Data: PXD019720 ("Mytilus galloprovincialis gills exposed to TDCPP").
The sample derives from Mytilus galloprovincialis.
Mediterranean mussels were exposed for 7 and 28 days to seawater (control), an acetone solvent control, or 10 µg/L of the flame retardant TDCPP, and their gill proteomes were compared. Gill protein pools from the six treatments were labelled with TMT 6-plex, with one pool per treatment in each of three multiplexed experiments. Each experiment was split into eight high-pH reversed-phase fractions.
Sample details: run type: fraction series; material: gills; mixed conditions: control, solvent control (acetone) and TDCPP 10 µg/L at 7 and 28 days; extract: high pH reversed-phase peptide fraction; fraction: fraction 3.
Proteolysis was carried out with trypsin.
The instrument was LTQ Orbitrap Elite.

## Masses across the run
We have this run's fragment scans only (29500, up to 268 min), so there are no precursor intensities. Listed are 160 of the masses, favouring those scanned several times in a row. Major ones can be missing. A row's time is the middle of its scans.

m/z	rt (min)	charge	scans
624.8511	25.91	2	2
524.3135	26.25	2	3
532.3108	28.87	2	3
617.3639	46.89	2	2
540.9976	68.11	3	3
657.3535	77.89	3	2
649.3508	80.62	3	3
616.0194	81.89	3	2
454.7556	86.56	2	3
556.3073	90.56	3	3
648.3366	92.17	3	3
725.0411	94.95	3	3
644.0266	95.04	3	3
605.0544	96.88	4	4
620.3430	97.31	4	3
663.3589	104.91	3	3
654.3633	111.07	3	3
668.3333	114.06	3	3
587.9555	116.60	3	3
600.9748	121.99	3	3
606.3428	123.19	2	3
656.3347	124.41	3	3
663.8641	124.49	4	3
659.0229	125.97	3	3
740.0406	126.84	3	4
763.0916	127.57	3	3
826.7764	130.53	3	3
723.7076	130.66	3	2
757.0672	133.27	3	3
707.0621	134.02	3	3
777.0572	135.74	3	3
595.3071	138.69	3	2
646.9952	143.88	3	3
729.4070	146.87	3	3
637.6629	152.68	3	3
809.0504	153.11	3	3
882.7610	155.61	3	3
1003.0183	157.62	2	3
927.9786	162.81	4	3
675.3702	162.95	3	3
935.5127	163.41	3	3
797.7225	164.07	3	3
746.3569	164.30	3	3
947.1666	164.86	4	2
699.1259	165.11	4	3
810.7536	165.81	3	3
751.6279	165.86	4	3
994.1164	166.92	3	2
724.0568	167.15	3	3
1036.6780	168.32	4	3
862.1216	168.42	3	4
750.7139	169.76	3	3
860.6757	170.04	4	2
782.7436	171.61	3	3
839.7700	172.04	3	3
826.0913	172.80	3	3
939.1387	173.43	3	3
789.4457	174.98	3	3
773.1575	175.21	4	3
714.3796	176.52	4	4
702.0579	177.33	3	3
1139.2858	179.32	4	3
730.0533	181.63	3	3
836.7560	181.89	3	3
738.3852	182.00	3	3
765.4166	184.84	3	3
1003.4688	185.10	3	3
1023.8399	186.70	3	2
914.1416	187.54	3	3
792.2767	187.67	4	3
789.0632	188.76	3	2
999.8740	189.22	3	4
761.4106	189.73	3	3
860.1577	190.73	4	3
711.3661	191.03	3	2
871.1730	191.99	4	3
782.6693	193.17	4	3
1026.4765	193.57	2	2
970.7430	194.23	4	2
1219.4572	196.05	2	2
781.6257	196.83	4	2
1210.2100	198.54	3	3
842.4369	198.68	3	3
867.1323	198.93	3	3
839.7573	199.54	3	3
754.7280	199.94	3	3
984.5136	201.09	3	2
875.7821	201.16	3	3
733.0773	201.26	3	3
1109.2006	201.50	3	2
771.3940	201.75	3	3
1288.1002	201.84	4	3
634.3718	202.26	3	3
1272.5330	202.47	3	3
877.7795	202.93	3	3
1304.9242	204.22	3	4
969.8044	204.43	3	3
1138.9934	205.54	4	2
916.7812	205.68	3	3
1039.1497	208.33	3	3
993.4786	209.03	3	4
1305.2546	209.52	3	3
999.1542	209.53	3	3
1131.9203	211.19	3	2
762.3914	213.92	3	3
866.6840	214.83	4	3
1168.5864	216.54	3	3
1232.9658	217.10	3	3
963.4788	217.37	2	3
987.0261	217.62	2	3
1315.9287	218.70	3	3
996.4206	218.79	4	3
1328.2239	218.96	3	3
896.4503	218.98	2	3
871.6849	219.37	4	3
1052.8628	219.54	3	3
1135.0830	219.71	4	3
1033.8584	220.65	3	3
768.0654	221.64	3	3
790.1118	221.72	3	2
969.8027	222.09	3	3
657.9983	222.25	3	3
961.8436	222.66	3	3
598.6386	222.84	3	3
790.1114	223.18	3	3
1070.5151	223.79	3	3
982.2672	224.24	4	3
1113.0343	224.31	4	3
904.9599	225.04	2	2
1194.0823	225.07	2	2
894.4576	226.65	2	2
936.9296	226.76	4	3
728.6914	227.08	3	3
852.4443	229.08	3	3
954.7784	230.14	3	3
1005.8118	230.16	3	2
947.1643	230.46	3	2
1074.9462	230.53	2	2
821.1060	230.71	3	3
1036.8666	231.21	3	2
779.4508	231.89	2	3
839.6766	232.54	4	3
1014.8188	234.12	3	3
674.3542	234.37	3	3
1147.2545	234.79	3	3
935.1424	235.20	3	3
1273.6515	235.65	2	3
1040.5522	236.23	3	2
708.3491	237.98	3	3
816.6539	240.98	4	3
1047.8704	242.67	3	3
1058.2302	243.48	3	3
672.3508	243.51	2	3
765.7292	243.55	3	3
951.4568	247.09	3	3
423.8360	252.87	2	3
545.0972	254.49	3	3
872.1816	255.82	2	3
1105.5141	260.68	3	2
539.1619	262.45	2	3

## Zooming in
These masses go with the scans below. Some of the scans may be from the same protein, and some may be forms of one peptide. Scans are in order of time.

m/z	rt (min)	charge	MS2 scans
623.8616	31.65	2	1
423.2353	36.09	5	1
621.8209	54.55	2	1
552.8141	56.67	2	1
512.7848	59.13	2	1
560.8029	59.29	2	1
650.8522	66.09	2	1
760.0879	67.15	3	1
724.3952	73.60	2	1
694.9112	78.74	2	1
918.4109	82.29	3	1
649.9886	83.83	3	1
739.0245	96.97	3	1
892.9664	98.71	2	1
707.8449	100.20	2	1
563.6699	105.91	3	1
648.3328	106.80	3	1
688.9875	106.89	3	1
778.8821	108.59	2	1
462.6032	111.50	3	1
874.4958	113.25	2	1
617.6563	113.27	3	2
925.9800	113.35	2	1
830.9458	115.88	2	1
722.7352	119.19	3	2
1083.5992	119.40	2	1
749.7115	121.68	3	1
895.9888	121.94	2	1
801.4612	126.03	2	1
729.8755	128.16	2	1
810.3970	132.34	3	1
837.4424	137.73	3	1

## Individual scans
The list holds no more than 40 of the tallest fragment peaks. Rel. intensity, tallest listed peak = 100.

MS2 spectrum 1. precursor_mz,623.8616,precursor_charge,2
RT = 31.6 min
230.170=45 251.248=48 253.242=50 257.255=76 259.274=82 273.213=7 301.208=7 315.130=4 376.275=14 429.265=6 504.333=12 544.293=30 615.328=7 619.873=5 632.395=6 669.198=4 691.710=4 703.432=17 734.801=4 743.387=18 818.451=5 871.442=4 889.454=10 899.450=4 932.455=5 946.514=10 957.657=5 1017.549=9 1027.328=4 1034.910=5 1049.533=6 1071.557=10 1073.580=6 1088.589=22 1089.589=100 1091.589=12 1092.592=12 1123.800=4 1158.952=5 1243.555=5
Top candidate: (+229.16)-AQDAQQK(+229.16)
Estimated probability: 0.99
Source protein: Laminin, alpha 3/5 (MGAL_10B077704, A0A8B6G9Q8)
Assignments: 230.17: tag ion; 273.21: a1; 301.21: b1; 315.13: internal QDA; 376.28: y1; 429.27: b2; 504.33: y2; 544.29: b3; 615.33: b4; 632.40: y3; 703.43: y4; 743.39: b5; 818.45: y5; 871.44: b6; 946.51: y6

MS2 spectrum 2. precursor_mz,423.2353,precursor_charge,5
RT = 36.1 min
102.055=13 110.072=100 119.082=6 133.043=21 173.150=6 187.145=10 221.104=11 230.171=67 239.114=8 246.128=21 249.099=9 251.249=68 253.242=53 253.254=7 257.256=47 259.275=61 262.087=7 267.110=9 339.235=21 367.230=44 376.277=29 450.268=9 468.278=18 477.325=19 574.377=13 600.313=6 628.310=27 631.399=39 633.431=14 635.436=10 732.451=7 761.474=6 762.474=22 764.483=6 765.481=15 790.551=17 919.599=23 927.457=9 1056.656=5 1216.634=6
Top candidate: (+229.16)-HTC(+57.02)IADEHEGK(+229.16)K(+229.16)
Estimated probability: 0.99
Source protein: Uncharacterized protein (MGAL_10B061575, A0A8B6EA84)
Assignments: 102.06: imm. E; 110.07: imm. H; 133.04: imm. C(cam); 230.17: tag ion; 339.24: a1; 367.23: b1; 376.28: y1; 450.27: b2-H2O; 468.28: b2; 600.31: a3; 628.31: b3; 790.55: y3; 919.60: y4; 927.46: b6; 1056.66: y5

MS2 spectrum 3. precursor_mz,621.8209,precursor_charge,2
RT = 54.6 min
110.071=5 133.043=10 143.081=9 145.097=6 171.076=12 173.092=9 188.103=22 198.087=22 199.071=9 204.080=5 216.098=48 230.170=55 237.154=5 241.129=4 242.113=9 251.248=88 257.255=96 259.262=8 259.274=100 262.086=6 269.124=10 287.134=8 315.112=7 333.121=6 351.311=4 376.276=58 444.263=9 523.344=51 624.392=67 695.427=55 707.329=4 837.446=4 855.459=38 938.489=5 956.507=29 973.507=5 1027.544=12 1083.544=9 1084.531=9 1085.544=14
Top candidate: NTATC(+57.02)ATFK(+229.16)
Estimated probability: 0.99
Source protein: Uncharacterized protein (MGAL_10B061575, A0A8B6EA84)
Assignments: 133.04: imm. C(cam); 145.10: internal TA-CO; 173.09: internal TA; 188.10: a2; 198.09: b2-H2O; 199.07: b2-NH3; 216.10: b2; 230.17: tag ion; 262.09: internal TC(+57.02); 269.12: b3-H2O; 287.13: b3; 315.11: internal ATC(+57.02)-H2O; 333.12: internal ATC(+57.02); 376.28: y1; 523.34: y2; 624.39: y3; 695.43: y4; 837.45: y5-H2O; 855.46: y5; 938.49: y6-H2O; 956.51: y6; 1027.54: y7

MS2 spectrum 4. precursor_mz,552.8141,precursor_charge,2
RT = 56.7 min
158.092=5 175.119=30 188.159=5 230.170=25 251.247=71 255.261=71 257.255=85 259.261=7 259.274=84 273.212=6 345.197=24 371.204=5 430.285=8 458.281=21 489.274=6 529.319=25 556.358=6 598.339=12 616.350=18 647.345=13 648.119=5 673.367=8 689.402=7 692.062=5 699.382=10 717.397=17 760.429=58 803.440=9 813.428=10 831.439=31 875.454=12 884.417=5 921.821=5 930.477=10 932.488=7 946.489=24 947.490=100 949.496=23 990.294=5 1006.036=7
Top candidate: (+229.16)-DLASTNVR
Estimated probability: 0.99
Source protein: Ribosome-binding protein 1 (MGAL_10B058790, A0A8B6CZE9)
Assignments: 158.09: y1-NH3; 175.12: y1; 230.17: tag ion; 345.20: b1; 371.20: y3-NH3; 430.29: a2; 458.28: b2; 489.27: y4; 529.32: b3; 598.34: b4-H2O; 616.35: b4; 647.35: y6; 689.40: a5; 699.38: b5-H2O; 717.40: b5; 760.43: y7; 803.44: a6; 813.43: b6-H2O; 831.44: b6

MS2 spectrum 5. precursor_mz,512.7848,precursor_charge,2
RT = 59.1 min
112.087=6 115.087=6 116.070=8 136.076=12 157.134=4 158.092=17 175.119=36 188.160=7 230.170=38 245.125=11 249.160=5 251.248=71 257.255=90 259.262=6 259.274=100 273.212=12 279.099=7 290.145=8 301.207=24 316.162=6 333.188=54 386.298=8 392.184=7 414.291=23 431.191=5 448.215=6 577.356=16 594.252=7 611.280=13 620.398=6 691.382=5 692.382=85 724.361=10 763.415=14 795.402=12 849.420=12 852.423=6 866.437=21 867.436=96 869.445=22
Top candidate: (+229.16)-AIYDASR
Estimated probability: 0.98
Source protein: Nucleolar protein 56 (AM593_02179, A0A3L5TU74)
Assignments: 112.09: imm. R-NH3; 136.08: imm. Y; 158.09: y1-NH3; 175.12: y1; 230.17: tag ion; 245.13: y2-NH3; 273.21: a1; 301.21: b1; 316.16: y3-NH3; 333.19: y3; 386.30: a2; 392.18: internal IYD; 414.29: b2; 431.19: y4-NH3; 448.22: y4; 577.36: b3; 594.25: y5-NH3; 611.28: y5; 692.38: b4; 724.36: y6; 763.42: b5

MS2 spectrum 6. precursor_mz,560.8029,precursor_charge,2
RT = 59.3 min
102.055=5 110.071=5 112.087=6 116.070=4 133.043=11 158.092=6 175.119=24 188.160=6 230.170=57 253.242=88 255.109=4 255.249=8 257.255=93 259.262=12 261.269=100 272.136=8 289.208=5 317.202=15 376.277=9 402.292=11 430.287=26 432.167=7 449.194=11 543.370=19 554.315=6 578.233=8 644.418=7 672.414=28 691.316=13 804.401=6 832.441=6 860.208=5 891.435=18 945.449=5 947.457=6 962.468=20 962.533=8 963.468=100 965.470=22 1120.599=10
Top candidate: (+229.16)-SIIEC(+57.02)NR
Estimated probability: 0.99
Source protein: BTB/POZ domain-containing protein 3/6 (MGAL_10B055409, A0A8B6BUM8)
Assignments: 102.06: imm. E; 112.09: imm. R-NH3; 133.04: imm. C(cam); 158.09: y1-NH3; 175.12: y1; 230.17: tag ion; 272.14: y2-NH3; 289.21: a1; 317.20: b1; 402.29: a2; 430.29: b2; 432.17: y3-NH3; 449.19: y3; 543.37: b3; 578.23: y4; 644.42: a4; 672.41: b4; 691.32: y5; 804.40: y6; 832.44: b5; 1120.60: p

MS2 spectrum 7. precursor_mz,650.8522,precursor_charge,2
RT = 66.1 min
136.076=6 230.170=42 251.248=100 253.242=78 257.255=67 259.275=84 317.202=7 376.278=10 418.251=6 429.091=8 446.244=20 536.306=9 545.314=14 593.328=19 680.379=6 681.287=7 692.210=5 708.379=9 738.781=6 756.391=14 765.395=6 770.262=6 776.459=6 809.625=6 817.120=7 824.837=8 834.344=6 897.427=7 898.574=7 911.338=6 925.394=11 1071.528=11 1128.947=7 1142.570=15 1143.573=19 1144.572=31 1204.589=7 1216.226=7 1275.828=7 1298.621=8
Top candidate: (+229.16)-SEVYGC(+57.02)K(+229.16)
Estimated probability: 0.99
Source protein: Uncharacterized protein (MGAL_10B061575, A0A8B6EA84)
Assignments: 136.08: imm. Y; 230.17: tag ion; 317.20: b1; 376.28: y1; 418.25: a2; 446.24: b2; 536.31: y2; 545.31: b3; 593.33: y3; 680.38: a4; 708.38: b4; 756.39: y4; 765.40: b5

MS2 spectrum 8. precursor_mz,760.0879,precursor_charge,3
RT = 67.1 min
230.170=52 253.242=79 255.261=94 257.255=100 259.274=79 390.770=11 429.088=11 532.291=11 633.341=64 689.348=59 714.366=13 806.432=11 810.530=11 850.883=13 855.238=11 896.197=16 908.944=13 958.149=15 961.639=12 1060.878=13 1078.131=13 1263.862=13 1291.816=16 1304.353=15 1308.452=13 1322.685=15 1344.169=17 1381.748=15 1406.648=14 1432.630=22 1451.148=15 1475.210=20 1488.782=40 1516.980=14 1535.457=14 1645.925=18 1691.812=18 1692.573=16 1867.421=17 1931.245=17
Top candidate: (+229.16)-SSGATPSQENEDLK(+229.16)K(+229.16)
Estimated probability: 0.90
Source protein: Ribosome-binding protein 1 (MGAL_10B058790, A0A8B6CZE9)
Assignments: 230.17: tag ion; 532.29: b4; 633.34: b5; 961.64: y4; 1432.63: b12; 1645.93: y10

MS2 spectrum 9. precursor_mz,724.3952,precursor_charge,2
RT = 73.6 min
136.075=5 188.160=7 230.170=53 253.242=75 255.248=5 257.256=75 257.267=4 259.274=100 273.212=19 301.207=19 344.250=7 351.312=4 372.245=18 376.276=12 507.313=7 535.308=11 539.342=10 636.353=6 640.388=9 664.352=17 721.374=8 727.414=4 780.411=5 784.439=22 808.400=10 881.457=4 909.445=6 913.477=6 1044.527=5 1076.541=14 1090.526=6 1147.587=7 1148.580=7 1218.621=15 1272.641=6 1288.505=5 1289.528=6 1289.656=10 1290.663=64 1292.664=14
Top candidate: (+229.16)-AAYEGSTYK(+229.16)
Estimated probability: 0.99
Source protein: Uncharacterized protein (MGAL_10B032120, A0A8B6CYA5)
Assignments: 136.08: imm. Y; 230.17: tag ion; 273.21: a1; 301.21: b1; 344.25: a2; 372.25: b2; 376.28: y1; 507.31: a3; 535.31: b3; 539.34: y2; 636.35: a4; 640.39: y3; 664.35: b4; 721.37: b5; 727.41: y4; 780.41: a6; 784.44: y5; 808.40: b6; 881.46: a7; 909.45: b7; 913.48: y6; 1076.54: y7; 1147.59: y8

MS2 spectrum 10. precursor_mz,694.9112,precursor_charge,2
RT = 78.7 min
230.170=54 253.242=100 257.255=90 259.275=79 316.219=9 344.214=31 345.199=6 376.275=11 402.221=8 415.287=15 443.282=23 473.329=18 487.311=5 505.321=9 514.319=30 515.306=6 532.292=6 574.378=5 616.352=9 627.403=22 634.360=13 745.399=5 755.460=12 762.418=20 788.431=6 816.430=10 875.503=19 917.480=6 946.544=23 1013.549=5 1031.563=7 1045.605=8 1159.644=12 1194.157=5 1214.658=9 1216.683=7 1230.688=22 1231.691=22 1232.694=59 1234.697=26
Top candidate: (+229.16)-NVALQEEK(+229.16)
Estimated probability: 0.99
Source protein: Dynein heavy chain, axonemal (MGAL_10B085379, A0A8B6GIW3)
Assignments: 230.17: tag ion; 316.22: a1; 344.21: b1; 376.28: y1; 415.29: a2; 443.28: b2; 487.31: y2-H2O; 505.32: y2; 514.32: b3; 616.35: y3-H2O; 627.40: b4; 634.36: y3; 745.40: y4-NH3; 755.46: b5; 762.42: y4; 875.50: y5; 946.54: y6; 1013.55: b7; 1045.61: y7

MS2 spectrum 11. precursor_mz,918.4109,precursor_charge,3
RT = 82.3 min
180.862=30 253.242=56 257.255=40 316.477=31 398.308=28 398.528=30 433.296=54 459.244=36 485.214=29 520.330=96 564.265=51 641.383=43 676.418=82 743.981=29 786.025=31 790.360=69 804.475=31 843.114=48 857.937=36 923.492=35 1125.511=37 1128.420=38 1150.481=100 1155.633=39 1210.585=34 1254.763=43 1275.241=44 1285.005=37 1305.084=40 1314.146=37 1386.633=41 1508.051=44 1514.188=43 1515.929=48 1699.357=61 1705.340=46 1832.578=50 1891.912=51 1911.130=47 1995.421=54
Top candidate: (+229.16)-C(+57.02)SSPEGTSDYTC(+57.02)TC(+57.02)NQGVSGK(+229.16)
Estimated probability: 0.90
Source protein: Uncharacterized protein (MGAL_10B032120, A0A8B6CYA5)
Assignments: 433.30: y2; 520.33: y3; 564.27: b3; 676.42: y5; 790.36: b5; 804.48: y6; 1150.48: b9

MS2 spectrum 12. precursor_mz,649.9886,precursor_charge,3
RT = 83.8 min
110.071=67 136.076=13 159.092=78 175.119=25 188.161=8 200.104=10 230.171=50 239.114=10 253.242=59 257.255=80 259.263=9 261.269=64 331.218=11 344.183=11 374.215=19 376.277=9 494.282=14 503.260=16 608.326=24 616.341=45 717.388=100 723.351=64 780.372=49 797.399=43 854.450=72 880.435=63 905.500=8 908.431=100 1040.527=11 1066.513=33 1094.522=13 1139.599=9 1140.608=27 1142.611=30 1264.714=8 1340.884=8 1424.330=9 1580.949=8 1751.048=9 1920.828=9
Top candidate: (+229.16)-TYNDGQWHTIEAQR
Estimated probability: 0.99
Source protein: Laminin, alpha 3/5 (MGAL_10B077704, A0A8B6G9Q8)
Assignments: 110.07: imm. H; 136.08: imm. Y; 159.09: imm. W; 175.12: y1; 200.10: internal AQ; 230.17: tag ion; 239.11: internal HT; 331.22: b1; 344.18: internal TIE; 374.22: y3; 494.28: b2; 503.26: y4; 608.33: b3; 616.34: y5; 717.39: y6; 723.35: b4; 780.37: b5; 854.45: y7; 880.44: a6; 908.43: b6; 1040.53: y8

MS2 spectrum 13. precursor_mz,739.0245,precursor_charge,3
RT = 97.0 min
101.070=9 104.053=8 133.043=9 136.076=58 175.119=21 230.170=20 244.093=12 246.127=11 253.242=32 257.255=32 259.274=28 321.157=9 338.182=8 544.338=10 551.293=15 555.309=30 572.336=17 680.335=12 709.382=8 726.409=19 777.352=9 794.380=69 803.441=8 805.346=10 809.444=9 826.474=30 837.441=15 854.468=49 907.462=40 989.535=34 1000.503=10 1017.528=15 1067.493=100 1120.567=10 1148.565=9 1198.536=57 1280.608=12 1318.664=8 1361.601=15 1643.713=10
Top candidate: (+229.16)-RGEPGQYMC(+57.02)INENVYR
Estimated probability: 0.99
Source protein: Uncharacterized protein (MGAL_10B061575, A0A8B6EA84)
Assignments: 101.07: imm. Q; 104.05: imm. M; 133.04: imm. C(cam); 136.08: imm. Y; 175.12: y1; 230.17: tag ion; 244.09: internal NE; 321.16: y2-NH3; 338.18: y2; 544.34: a3; 551.29: y4; 555.31: b3-NH3; 572.34: b3; 680.34: y5; 709.38: b5-NH3; 726.41: b5; 777.35: y6-NH3; 794.38: y6; 826.47: a6; 837.44: b6-NH3; 854.47: b6; 907.46: y7; 989.54: a7; 1000.50: b7-NH3; 1017.53: b7; 1067.49: y8; 1148.57: b8; 1198.54: y9; 1361.60: y10

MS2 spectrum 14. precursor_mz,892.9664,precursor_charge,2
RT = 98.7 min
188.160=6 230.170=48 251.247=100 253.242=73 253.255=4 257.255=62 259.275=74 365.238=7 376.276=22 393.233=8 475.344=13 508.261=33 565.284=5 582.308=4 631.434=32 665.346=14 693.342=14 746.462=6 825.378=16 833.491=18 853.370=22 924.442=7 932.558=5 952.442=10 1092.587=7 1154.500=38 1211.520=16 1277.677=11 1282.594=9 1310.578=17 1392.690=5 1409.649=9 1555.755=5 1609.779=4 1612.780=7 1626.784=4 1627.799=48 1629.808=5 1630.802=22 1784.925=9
Top candidate: (+229.16)-YDGQC(+57.02)VSDGVVK(+229.16)
Estimated probability: 0.99
Source protein: Uncharacterized protein (MGAL_10B061575, A0A8B6EA84)
Assignments: 230.17: tag ion; 365.24: a1; 376.28: y1; 393.23: b1; 475.34: y2; 508.26: b2; 565.28: b3; 631.43: y4; 665.35: a4; 693.34: b4; 746.46: y5; 825.38: a5; 833.49: y6; 853.37: b5; 924.44: a6; 932.56: y7; 952.44: b6; 1092.59: y8; 1154.50: b8; 1211.52: b9; 1277.68: y10; 1282.59: a10; 1310.58: b10; 1392.69: y11; 1409.65: b11; 1784.93: p

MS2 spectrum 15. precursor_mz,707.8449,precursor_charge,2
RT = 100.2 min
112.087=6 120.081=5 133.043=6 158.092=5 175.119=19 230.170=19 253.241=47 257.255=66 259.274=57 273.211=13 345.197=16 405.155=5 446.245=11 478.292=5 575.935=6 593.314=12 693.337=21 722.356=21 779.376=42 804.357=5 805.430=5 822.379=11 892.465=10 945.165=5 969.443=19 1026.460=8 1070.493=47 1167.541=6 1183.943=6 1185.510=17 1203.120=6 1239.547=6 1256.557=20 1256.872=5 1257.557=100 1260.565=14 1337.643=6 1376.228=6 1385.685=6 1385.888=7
Top candidate: (+229.16)-DTFEGLTC(+57.02)SR
Estimated probability: 0.99
Source protein: Laminin, alpha 3/5 (MGAL_10B077704, A0A8B6G9Q8)
Assignments: 112.09: imm. R-NH3; 120.08: imm. F; 133.04: imm. C(cam); 158.09: y1-NH3; 175.12: y1; 230.17: tag ion; 345.20: b1; 405.16: y3-NH3; 446.25: b2; 593.31: b3; 693.34: y6; 722.36: b4; 779.38: b5; 822.38: y7; 892.47: b6; 969.44: y8; 1070.49: y9

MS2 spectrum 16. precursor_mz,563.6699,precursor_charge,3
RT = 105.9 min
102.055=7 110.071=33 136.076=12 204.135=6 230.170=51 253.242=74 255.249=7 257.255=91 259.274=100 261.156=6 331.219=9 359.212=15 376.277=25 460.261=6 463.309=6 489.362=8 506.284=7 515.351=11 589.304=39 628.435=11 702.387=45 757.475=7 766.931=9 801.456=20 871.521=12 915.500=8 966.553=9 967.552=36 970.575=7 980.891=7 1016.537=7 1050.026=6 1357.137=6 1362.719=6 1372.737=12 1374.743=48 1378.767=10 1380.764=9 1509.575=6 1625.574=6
Top candidate: (+229.16)-ETELVNELRK(+229.16)
Estimated probability: 0.99
Source protein: Ribosome-binding protein 1 (MGAL_10B058790, A0A8B6CZE9)
Assignments: 102.06: imm. E; 230.17: tag ion; 331.22: a1; 359.21: b1; 376.28: y1; 460.26: b2; 515.35: y2-NH3; 589.30: b3; 628.44: y3-NH3; 702.39: b4; 757.48: y4-NH3; 801.46: b5; 871.52: y5-NH3; 915.50: b6

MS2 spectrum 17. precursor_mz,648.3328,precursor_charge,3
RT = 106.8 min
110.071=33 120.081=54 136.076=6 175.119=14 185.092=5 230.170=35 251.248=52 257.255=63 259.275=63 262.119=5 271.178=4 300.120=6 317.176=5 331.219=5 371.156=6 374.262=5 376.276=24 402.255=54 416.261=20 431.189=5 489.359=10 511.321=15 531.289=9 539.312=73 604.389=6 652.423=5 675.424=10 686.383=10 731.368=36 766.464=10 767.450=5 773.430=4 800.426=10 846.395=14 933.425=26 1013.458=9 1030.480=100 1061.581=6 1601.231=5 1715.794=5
Top candidate: (+229.16)-TAHFNIPSDAEDQLR
Estimated probability: 0.99
Source protein: Ciliary microtubule inner protein 2C (MGAL_10B076447, A0A8B6CXZ8)
Assignments: 110.07: imm. H; 120.08: imm. F; 175.12: y1; 185.09: internal PS; 230.17: tag ion; 262.12: internal FN; 271.18: y2-NH3; 300.12: internal PSD; 331.22: b1; 371.16: internal PSDA; 374.26: a2; 402.26: b2; 416.26: y3; 511.32: a3; 531.29: y4; 539.31: b3; 686.38: b4; 731.37: y6; 800.43: b5; 846.40: y7; 933.43: y8; 1013.46: y9-NH3; 1030.48: y9

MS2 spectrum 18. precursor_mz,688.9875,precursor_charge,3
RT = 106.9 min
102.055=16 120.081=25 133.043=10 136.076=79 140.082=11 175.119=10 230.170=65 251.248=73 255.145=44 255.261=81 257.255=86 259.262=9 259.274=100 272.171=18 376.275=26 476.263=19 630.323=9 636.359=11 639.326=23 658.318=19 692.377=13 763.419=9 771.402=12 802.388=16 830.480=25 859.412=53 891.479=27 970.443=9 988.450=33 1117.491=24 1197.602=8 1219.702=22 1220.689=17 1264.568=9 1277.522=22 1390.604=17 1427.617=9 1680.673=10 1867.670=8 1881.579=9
Top candidate: (+229.16)-RC(+57.02)ELC(+57.02)EEGYYGFPR
Estimated probability: 0.99
Source protein: Laminin, alpha 3/5 (MGAL_10B077704, A0A8B6G9Q8)
Assignments: 102.06: imm. E; 120.08: imm. F; 133.04: imm. C(cam); 136.08: imm. Y; 175.12: y1; 230.17: tag ion; 255.15: y2-NH3; 272.17: y2; 476.26: y4; 639.33: y5; 658.32: b3-NH3; 771.40: b4-NH3; 802.39: y6; 859.41: y7; 970.44: y8-H2O; 988.45: y8; 1117.49: y9; 1277.52: y10; 1390.60: y11

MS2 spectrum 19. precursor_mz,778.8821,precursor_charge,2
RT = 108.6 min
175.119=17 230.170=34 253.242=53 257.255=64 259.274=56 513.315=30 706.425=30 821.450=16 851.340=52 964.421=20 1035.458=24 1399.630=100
Top candidate: (+229.16)-SGSC(+57.02)DDLAVTFR
Estimated probability: 0.90
Source protein: Uncharacterized protein (MGAL_10B032120, A0A8B6CYA5)
Assignments: 175.12: y1; 230.17: tag ion; 706.43: y6; 821.45: y7; 851.34: b6; 964.42: b7; 1035.46: b8

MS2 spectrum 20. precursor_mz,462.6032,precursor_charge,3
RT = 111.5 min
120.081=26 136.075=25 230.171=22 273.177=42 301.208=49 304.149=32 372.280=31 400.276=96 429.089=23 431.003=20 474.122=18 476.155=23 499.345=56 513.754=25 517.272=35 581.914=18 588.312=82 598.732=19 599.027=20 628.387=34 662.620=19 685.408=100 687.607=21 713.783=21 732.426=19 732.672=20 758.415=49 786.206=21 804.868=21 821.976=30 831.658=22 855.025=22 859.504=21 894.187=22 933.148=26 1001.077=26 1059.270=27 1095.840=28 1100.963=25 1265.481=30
Top candidate: (+229.16)-AVVEGIADQVR
Estimated probability: 0.99
Source protein: Tyrosine-protein kinase shark (MGAL_10B045549, A0A8B6FTS3)
Assignments: 230.17: tag ion; 301.21: b1; 372.28: a2; 400.28: b2; 499.35: b3; 517.27: y4; 588.31: y5; 628.39: b4; 685.41: b5; 758.42: y7

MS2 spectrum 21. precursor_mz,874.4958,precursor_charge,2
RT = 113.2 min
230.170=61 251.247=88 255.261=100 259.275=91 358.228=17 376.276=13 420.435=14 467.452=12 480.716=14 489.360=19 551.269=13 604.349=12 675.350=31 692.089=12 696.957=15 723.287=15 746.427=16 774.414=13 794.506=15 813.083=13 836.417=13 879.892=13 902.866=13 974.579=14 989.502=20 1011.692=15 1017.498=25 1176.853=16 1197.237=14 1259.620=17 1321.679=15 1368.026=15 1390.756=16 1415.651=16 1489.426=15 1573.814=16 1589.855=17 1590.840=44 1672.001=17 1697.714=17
Top candidate: (+229.16)-QSETVNELELK(+229.16)
Estimated probability: 0.99
Source protein: Uncharacterized protein (MGAL_10B018132, A0A8B6GAU2)
Assignments: 230.17: tag ion; 358.23: b1; 376.28: y1; 489.36: y2; 675.35: b4; 746.43: a5; 774.41: b5; 974.58: y6; 989.50: a7; 1017.50: b7; 1259.62: b9; 1390.76: y10

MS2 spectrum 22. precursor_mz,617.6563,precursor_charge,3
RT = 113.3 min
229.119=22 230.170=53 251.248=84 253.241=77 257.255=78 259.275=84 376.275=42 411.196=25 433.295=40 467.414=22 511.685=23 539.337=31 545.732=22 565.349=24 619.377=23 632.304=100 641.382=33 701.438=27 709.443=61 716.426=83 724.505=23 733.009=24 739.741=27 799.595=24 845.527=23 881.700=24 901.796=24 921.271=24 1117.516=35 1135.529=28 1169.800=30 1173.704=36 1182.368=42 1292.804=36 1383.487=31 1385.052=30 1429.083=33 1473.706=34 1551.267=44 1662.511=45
Top candidate: (+229.16)-SGEEVSTTDPWGK(+229.16)
Estimated probability: 0.90
Source protein: Uncharacterized protein (MGAL_10B091240, A0A8B6BMA1)
Assignments: 230.17: tag ion; 376.28: y1; 433.30: y2; 619.38: y3; 632.30: b4; 716.43: y4; 1117.52: b9-H2O; 1135.53: b9

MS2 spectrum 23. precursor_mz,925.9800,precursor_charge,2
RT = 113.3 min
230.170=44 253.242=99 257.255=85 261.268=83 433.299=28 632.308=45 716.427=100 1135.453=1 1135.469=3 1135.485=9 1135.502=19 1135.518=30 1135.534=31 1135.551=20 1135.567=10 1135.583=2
The same neutral mass as scan 22, in a different charge state and at about the same time. Shared peaks include that scan's b4, b9, y2 and y4.
Top candidate: (+229.16)-SGEEVSTTDPWGK(+229.16)
Estimated probability: 0.90
Source protein: Uncharacterized protein (MGAL_10B091240, A0A8B6BMA1)
Assignments: 230.17: tag ion; 433.30: y2; 632.31: b4; 716.43: y4; 1135.53: b9

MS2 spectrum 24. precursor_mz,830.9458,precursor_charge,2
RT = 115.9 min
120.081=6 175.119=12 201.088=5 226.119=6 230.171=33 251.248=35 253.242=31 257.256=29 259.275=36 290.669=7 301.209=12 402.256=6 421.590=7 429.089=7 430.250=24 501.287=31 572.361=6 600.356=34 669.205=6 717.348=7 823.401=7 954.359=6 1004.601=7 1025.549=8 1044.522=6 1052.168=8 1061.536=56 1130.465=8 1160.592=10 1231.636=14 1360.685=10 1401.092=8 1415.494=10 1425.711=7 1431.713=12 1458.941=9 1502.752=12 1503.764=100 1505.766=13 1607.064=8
Top candidate: (+229.16)-AEAVPQAEFNSLR
Estimated probability: 0.99
Source protein: Ribosome-binding protein 1 (MGAL_10B058790, A0A8B6CZE9)
Assignments: 120.08: imm. F; 175.12: y1; 230.17: tag ion; 301.21: b1; 402.26: a2; 430.25: b2; 501.29: b3; 572.36: a4; 600.36: b4; 1025.55: b8; 1061.54: y9; 1231.64: y11; 1360.69: y12

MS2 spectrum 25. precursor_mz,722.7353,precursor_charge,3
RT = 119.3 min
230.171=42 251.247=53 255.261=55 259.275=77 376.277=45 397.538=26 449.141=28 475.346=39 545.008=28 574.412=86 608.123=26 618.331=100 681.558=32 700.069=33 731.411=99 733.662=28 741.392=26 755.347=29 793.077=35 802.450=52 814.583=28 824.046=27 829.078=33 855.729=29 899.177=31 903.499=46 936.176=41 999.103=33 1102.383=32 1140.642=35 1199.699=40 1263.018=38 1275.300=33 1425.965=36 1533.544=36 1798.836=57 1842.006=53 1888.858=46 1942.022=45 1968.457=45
Top candidate: (+229.16)-STAELATETGSTDVVVK(+229.16)
Estimated probability: 0.90
Source protein: Succinate--CoA ligase [ADP-forming] subunit beta, mitochondrial (MGAL_10B061959, A0A8B6DSZ3)
Assignments: 230.17: tag ion; 376.28: y1; 475.35: y2; 574.41: y3; 618.33: b4; 731.41: b5; 802.45: b6; 903.50: b7

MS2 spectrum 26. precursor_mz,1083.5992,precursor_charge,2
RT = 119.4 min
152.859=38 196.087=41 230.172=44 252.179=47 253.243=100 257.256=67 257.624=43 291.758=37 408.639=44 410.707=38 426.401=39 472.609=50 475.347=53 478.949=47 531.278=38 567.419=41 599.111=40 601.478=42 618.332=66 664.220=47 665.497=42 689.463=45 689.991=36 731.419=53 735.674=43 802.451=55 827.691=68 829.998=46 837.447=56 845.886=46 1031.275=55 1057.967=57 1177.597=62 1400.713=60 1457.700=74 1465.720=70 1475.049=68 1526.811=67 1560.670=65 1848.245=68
Same neutral mass as scan 25, in a different charge state and at about the same time. Recurring here: that scan's b4, b5, b6 and y2.
Top candidate: (+229.16)-STAELATETGSTDVVVK(+229.16)
Estimated probability: 0.90
Source protein: Succinate--CoA ligase [ADP-forming] subunit beta, mitochondrial (MGAL_10B061959, A0A8B6DSZ3)
Assignments: 230.17: tag ion; 475.35: y2; 618.33: b4; 731.42: b5; 802.45: b6

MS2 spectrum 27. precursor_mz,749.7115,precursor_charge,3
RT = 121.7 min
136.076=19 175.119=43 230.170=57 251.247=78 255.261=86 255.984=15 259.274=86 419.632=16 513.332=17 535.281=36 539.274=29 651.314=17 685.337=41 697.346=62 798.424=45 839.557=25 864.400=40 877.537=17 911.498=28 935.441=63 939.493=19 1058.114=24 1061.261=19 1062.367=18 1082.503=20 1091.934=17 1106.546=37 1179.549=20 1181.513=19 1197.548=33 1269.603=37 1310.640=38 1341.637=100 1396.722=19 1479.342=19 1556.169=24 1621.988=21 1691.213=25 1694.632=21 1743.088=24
Top candidate: (+229.16)-DH(+57.02)ASIQINFADVDTTTGR
Estimated probability: 0.35
Competing matches: something unlisted (0.65)
Source protein: 40S ribosomal protein S21 (MGAL_10B049522, A0A8B6CK63), if the peptide is right
Assignments: 175.12: y1; 230.17: tag ion; 535.28: y5; 539.27: b2; 697.35: b4; 864.40: y8; 935.44: y9; 1082.50: y10

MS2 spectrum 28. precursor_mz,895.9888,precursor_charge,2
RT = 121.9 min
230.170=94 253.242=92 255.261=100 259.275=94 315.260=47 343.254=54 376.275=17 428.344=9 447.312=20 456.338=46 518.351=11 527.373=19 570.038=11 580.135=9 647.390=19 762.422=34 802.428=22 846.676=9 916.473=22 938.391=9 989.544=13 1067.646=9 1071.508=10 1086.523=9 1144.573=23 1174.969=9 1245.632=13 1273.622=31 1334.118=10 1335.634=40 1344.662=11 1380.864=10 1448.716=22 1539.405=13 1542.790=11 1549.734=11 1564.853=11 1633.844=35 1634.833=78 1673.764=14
Top candidate: (+229.16)-IIAC(+57.02)DNLDEAAK(+229.16)
Estimated probability: 0.99
Source protein: Succinate--CoA ligase [ADP-forming] subunit beta, mitochondrial (MGAL_10B061959, A0A8B6DSZ3)
Assignments: 230.17: tag ion; 315.26: a1; 343.25: b1; 376.28: y1; 428.34: a2; 447.31: y2; 456.34: b2; 518.35: y3; 527.37: b3; 647.39: y4; 762.42: y5; 802.43: b5; 916.47: b6; 989.54: y7; 1144.57: b8; 1245.63: a9; 1273.62: b9; 1335.63: y10; 1344.66: b10; 1448.72: y11

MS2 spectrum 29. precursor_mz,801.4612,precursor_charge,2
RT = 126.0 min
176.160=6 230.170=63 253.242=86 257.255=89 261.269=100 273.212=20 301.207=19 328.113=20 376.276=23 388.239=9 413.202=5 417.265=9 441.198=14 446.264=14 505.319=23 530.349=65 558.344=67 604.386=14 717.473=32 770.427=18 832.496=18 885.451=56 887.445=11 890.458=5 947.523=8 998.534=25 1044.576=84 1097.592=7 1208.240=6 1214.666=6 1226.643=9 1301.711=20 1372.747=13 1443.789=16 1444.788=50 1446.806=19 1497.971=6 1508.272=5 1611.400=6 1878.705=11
Top candidate: (+229.16)-ASGIPDDLVEK(+229.16)
Estimated probability: 0.99
Source protein: Uncharacterized protein (MGAL_10B091240, A0A8B6BMA1)
Assignments: 230.17: tag ion; 273.21: a1; 301.21: b1; 328.11: internal PDD; 376.28: y1; 388.24: b2; 417.27: a3; 441.20: internal IPDD; 505.32: y2; 530.35: a4; 558.34: b4; 604.39: y3; 717.47: y4; 770.43: b6; 832.50: y5; 885.45: b7; 947.52: y6; 998.53: b8; 1044.58: y7; 1097.59: b9; 1226.64: b10; 1301.71: y10

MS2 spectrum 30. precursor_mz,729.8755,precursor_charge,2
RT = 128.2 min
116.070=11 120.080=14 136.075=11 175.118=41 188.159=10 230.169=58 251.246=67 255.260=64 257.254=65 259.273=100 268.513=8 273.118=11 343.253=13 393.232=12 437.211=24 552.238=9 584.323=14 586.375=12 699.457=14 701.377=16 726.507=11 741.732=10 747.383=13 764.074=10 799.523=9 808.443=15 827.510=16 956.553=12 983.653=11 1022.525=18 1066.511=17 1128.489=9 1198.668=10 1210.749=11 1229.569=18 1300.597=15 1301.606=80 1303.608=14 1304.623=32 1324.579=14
Top candidate: (+229.16)-YSLTNVDFDR
Estimated probability: 0.99
Source protein: Ciliary microtubule inner protein 2C (MGAL_10B076447, A0A8B6CXZ8)
Assignments: 120.08: imm. F; 136.08: imm. Y; 175.12: y1; 230.17: tag ion; 273.12: y2-NH3; 393.23: b1; 437.21: y3; 552.24: y4; 808.44: b5; 1022.53: b7; 1066.51: y9

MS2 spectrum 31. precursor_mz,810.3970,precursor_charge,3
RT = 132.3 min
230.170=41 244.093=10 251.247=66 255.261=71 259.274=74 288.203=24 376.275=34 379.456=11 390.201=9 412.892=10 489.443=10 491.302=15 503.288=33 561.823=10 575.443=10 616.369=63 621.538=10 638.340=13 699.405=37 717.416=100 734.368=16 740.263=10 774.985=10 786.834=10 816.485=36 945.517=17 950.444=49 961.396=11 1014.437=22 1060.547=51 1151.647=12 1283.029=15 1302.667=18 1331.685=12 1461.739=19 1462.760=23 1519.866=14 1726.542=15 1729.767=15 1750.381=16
Top candidate: (+229.16)-C(+57.02)LLTVEDQNISEC(+57.02)M(+15.99)DK(+229.16)
Estimated probability: 0.99
Source protein: Uncharacterized protein (MGAL_10B061575, A0A8B6EA84)
Assignments: 230.17: tag ion; 244.09: internal DQ; 376.28: y1; 390.20: b1; 491.30: y2; 503.29: b2; 616.37: b3; 638.34: y3; 699.41: b4-H2O; 717.42: b4; 734.37: y4-CH4SO; 816.49: b5; 945.52: b6; 950.44: y6-CH4SO; 1014.44: y6; 1060.55: b7; 1302.67: b9

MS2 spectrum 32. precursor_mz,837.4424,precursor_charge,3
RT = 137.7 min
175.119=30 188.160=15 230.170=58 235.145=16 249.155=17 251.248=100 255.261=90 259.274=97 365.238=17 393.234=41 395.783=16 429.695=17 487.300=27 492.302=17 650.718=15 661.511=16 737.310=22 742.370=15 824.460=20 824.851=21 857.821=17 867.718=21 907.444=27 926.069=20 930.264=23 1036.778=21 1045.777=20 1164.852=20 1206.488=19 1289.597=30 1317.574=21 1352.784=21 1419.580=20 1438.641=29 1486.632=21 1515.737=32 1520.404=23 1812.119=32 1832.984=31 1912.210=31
Top candidate: (+229.16)-YVANDDTVSEDLK(+229.16)DQLAR
Estimated probability: 0.90
Source protein: Paired amphipathic helix protein Sin3a (MGAL_10B093461, A0A8B6GTB7)
Assignments: 175.12: y1; 230.17: tag ion; 365.24: a1; 393.23: b1; 487.30: y4; 492.30: b2; 907.44: b6

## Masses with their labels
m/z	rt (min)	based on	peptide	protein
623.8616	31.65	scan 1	(+229.16)-AQDAQQK(+229.16)	Laminin, alpha 3/5 (A0A8B6G9Q8)
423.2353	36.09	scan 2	(+229.16)-HTC(+57.02)IADEHEGK(+229.16)K(+229.16)	Uncharacterized protein (A0A8B6EA84)
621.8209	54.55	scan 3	NTATC(+57.02)ATFK(+229.16)	Uncharacterized protein (A0A8B6EA84)
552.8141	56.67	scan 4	(+229.16)-DLASTNVR	Ribosome-binding protein 1 (A0A8B6CZE9)
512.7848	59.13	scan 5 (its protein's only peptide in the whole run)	(+229.16)-AIYDASR	Nucleolar protein 56 (A0A3L5TU74) (rests on one peptide)
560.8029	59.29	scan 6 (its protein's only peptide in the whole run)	(+229.16)-SIIEC(+57.02)NR	BTB/POZ domain-containing protein 3/6 (A0A8B6BUM8) (rests on one peptide)
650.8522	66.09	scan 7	(+229.16)-SEVYGC(+57.02)K(+229.16)	Uncharacterized protein (A0A8B6EA84)
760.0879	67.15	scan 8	(+229.16)-SSGATPSQENEDLK(+229.16)K(+229.16)	Ribosome-binding protein 1 (A0A8B6CZE9)
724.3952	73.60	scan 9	(+229.16)-AAYEGSTYK(+229.16)	Uncharacterized protein (A0A8B6CYA5)
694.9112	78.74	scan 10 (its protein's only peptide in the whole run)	(+229.16)-NVALQEEK(+229.16)	Dynein heavy chain, axonemal (A0A8B6GIW3) (rests on one peptide)
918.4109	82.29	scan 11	(+229.16)-C(+57.02)SSPEGTSDYTC(+57.02)TC(+57.02)NQGVSGK(+229.16)	Uncharacterized protein (A0A8B6CYA5)
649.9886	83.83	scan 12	(+229.16)-TYNDGQWHTIEAQR	Laminin, alpha 3/5 (A0A8B6G9Q8)
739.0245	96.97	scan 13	(+229.16)-RGEPGQYMC(+57.02)INENVYR	Uncharacterized protein (A0A8B6EA84)
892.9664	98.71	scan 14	(+229.16)-YDGQC(+57.02)VSDGVVK(+229.16)	Uncharacterized protein (A0A8B6EA84)
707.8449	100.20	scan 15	(+229.16)-DTFEGLTC(+57.02)SR	Laminin, alpha 3/5 (A0A8B6G9Q8)
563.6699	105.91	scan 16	(+229.16)-ETELVNELRK(+229.16)	Ribosome-binding protein 1 (A0A8B6CZE9)
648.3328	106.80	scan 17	(+229.16)-TAHFNIPSDAEDQLR	Ciliary microtubule inner protein 2C (A0A8B6CXZ8)
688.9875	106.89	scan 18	(+229.16)-RC(+57.02)ELC(+57.02)EEGYYGFPR	Laminin, alpha 3/5 (A0A8B6G9Q8)
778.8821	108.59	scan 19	(+229.16)-SGSC(+57.02)DDLAVTFR	Uncharacterized protein (A0A8B6CYA5)
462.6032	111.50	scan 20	(+229.16)-AVVEGIADQVR	Tyrosine-protein kinase shark (A0A8B6FTS3)
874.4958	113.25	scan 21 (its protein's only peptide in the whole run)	(+229.16)-QSETVNELELK(+229.16)	Uncharacterized protein (A0A8B6GAU2) (rests on one peptide)
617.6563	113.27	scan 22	(+229.16)-SGEEVSTTDPWGK(+229.16)	Uncharacterized protein (A0A8B6BMA1)
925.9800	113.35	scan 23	(+229.16)-SGEEVSTTDPWGK(+229.16)	Uncharacterized protein (A0A8B6BMA1)
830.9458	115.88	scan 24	(+229.16)-AEAVPQAEFNSLR	Ribosome-binding protein 1 (A0A8B6CZE9)
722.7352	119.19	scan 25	(+229.16)-STAELATETGSTDVVVK(+229.16)	Succinate--CoA ligase [ADP-forming] subunit beta, mitochondrial (A0A8B6DSZ3)
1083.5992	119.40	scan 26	(+229.16)-STAELATETGSTDVVVK(+229.16)	Succinate--CoA ligase [ADP-forming] subunit beta, mitochondrial (A0A8B6DSZ3)
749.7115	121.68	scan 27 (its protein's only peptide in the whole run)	(+229.16)-DH(+57.02)ASIQINFADVDTTTGR (only a guess)	40S ribosomal protein S21 (A0A8B6CK63), if the peptide is right (rests on one peptide)
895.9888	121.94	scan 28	(+229.16)-IIAC(+57.02)DNLDEAAK(+229.16)	Succinate--CoA ligase [ADP-forming] subunit beta, mitochondrial (A0A8B6DSZ3)
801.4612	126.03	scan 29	(+229.16)-ASGIPDDLVEK(+229.16)	Uncharacterized protein (A0A8B6BMA1)
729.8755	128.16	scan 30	(+229.16)-YSLTNVDFDR	Ciliary microtubule inner protein 2C (A0A8B6CXZ8)
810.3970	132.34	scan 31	(+229.16)-C(+57.02)LLTVEDQNISEC(+57.02)M(+15.99)DK(+229.16)	Uncharacterized protein (A0A8B6EA84)
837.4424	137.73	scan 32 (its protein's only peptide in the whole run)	(+229.16)-YVANDDTVSEDLK(+229.16)DQLAR	Paired amphipathic helix protein Sin3a (A0A8B6GTB7) (rests on one peptide)

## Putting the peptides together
- Scans 1, 12, 15 and 18: 4 peptides of Laminin, alpha 3/5 (MGAL_10B077704, A0A8B6G9Q8). These scans cover residues 672-681, 1426-1439, 2571-2577 and 2962-2975 of its 3651 residues.
- Scans 2, 3, 7, 13, 14 and 31: 6 peptides of Uncharacterized protein (MGAL_10B061575, A0A8B6EA84). These scans cover residues 28-43, 71-82, 84-92, 178-193, 202-213 and 219-225 of its 314 residues.
- Scans 4, 8, 16 and 24: 4 peptides of Ribosome-binding protein 1 (MGAL_10B058790, A0A8B6CZE9). These scans cover residues 96-108, 653-660, 675-684 and 692-706 of its 745 residues.
- Scans 9, 11 and 19: 3 peptides of Uncharacterized protein (MGAL_10B032120, A0A8B6CYA5). These scans cover residues 177-197, 408-416 and 684-695 of its 856 residues.
- Scans 17 and 30: 2 peptides of Ciliary microtubule inner protein 2C (MGAL_10B076447, A0A8B6CXZ8). These scans cover residues 97-106 and 134-148 of its 201 residues.
- Scans 22, 23 and 29: 2 peptides of Uncharacterized protein (MGAL_10B091240, A0A8B6BMA1). These scans cover residues 24-34 and 69-81 of its 140 residues.
- Scans 25, 26 and 28: 2 peptides of Succinate--CoA ligase [ADP-forming] subunit beta, mitochondrial (MGAL_10B061959, A0A8B6DSZ3). These scans cover residues 91-107 and 447-458 of its 483 residues.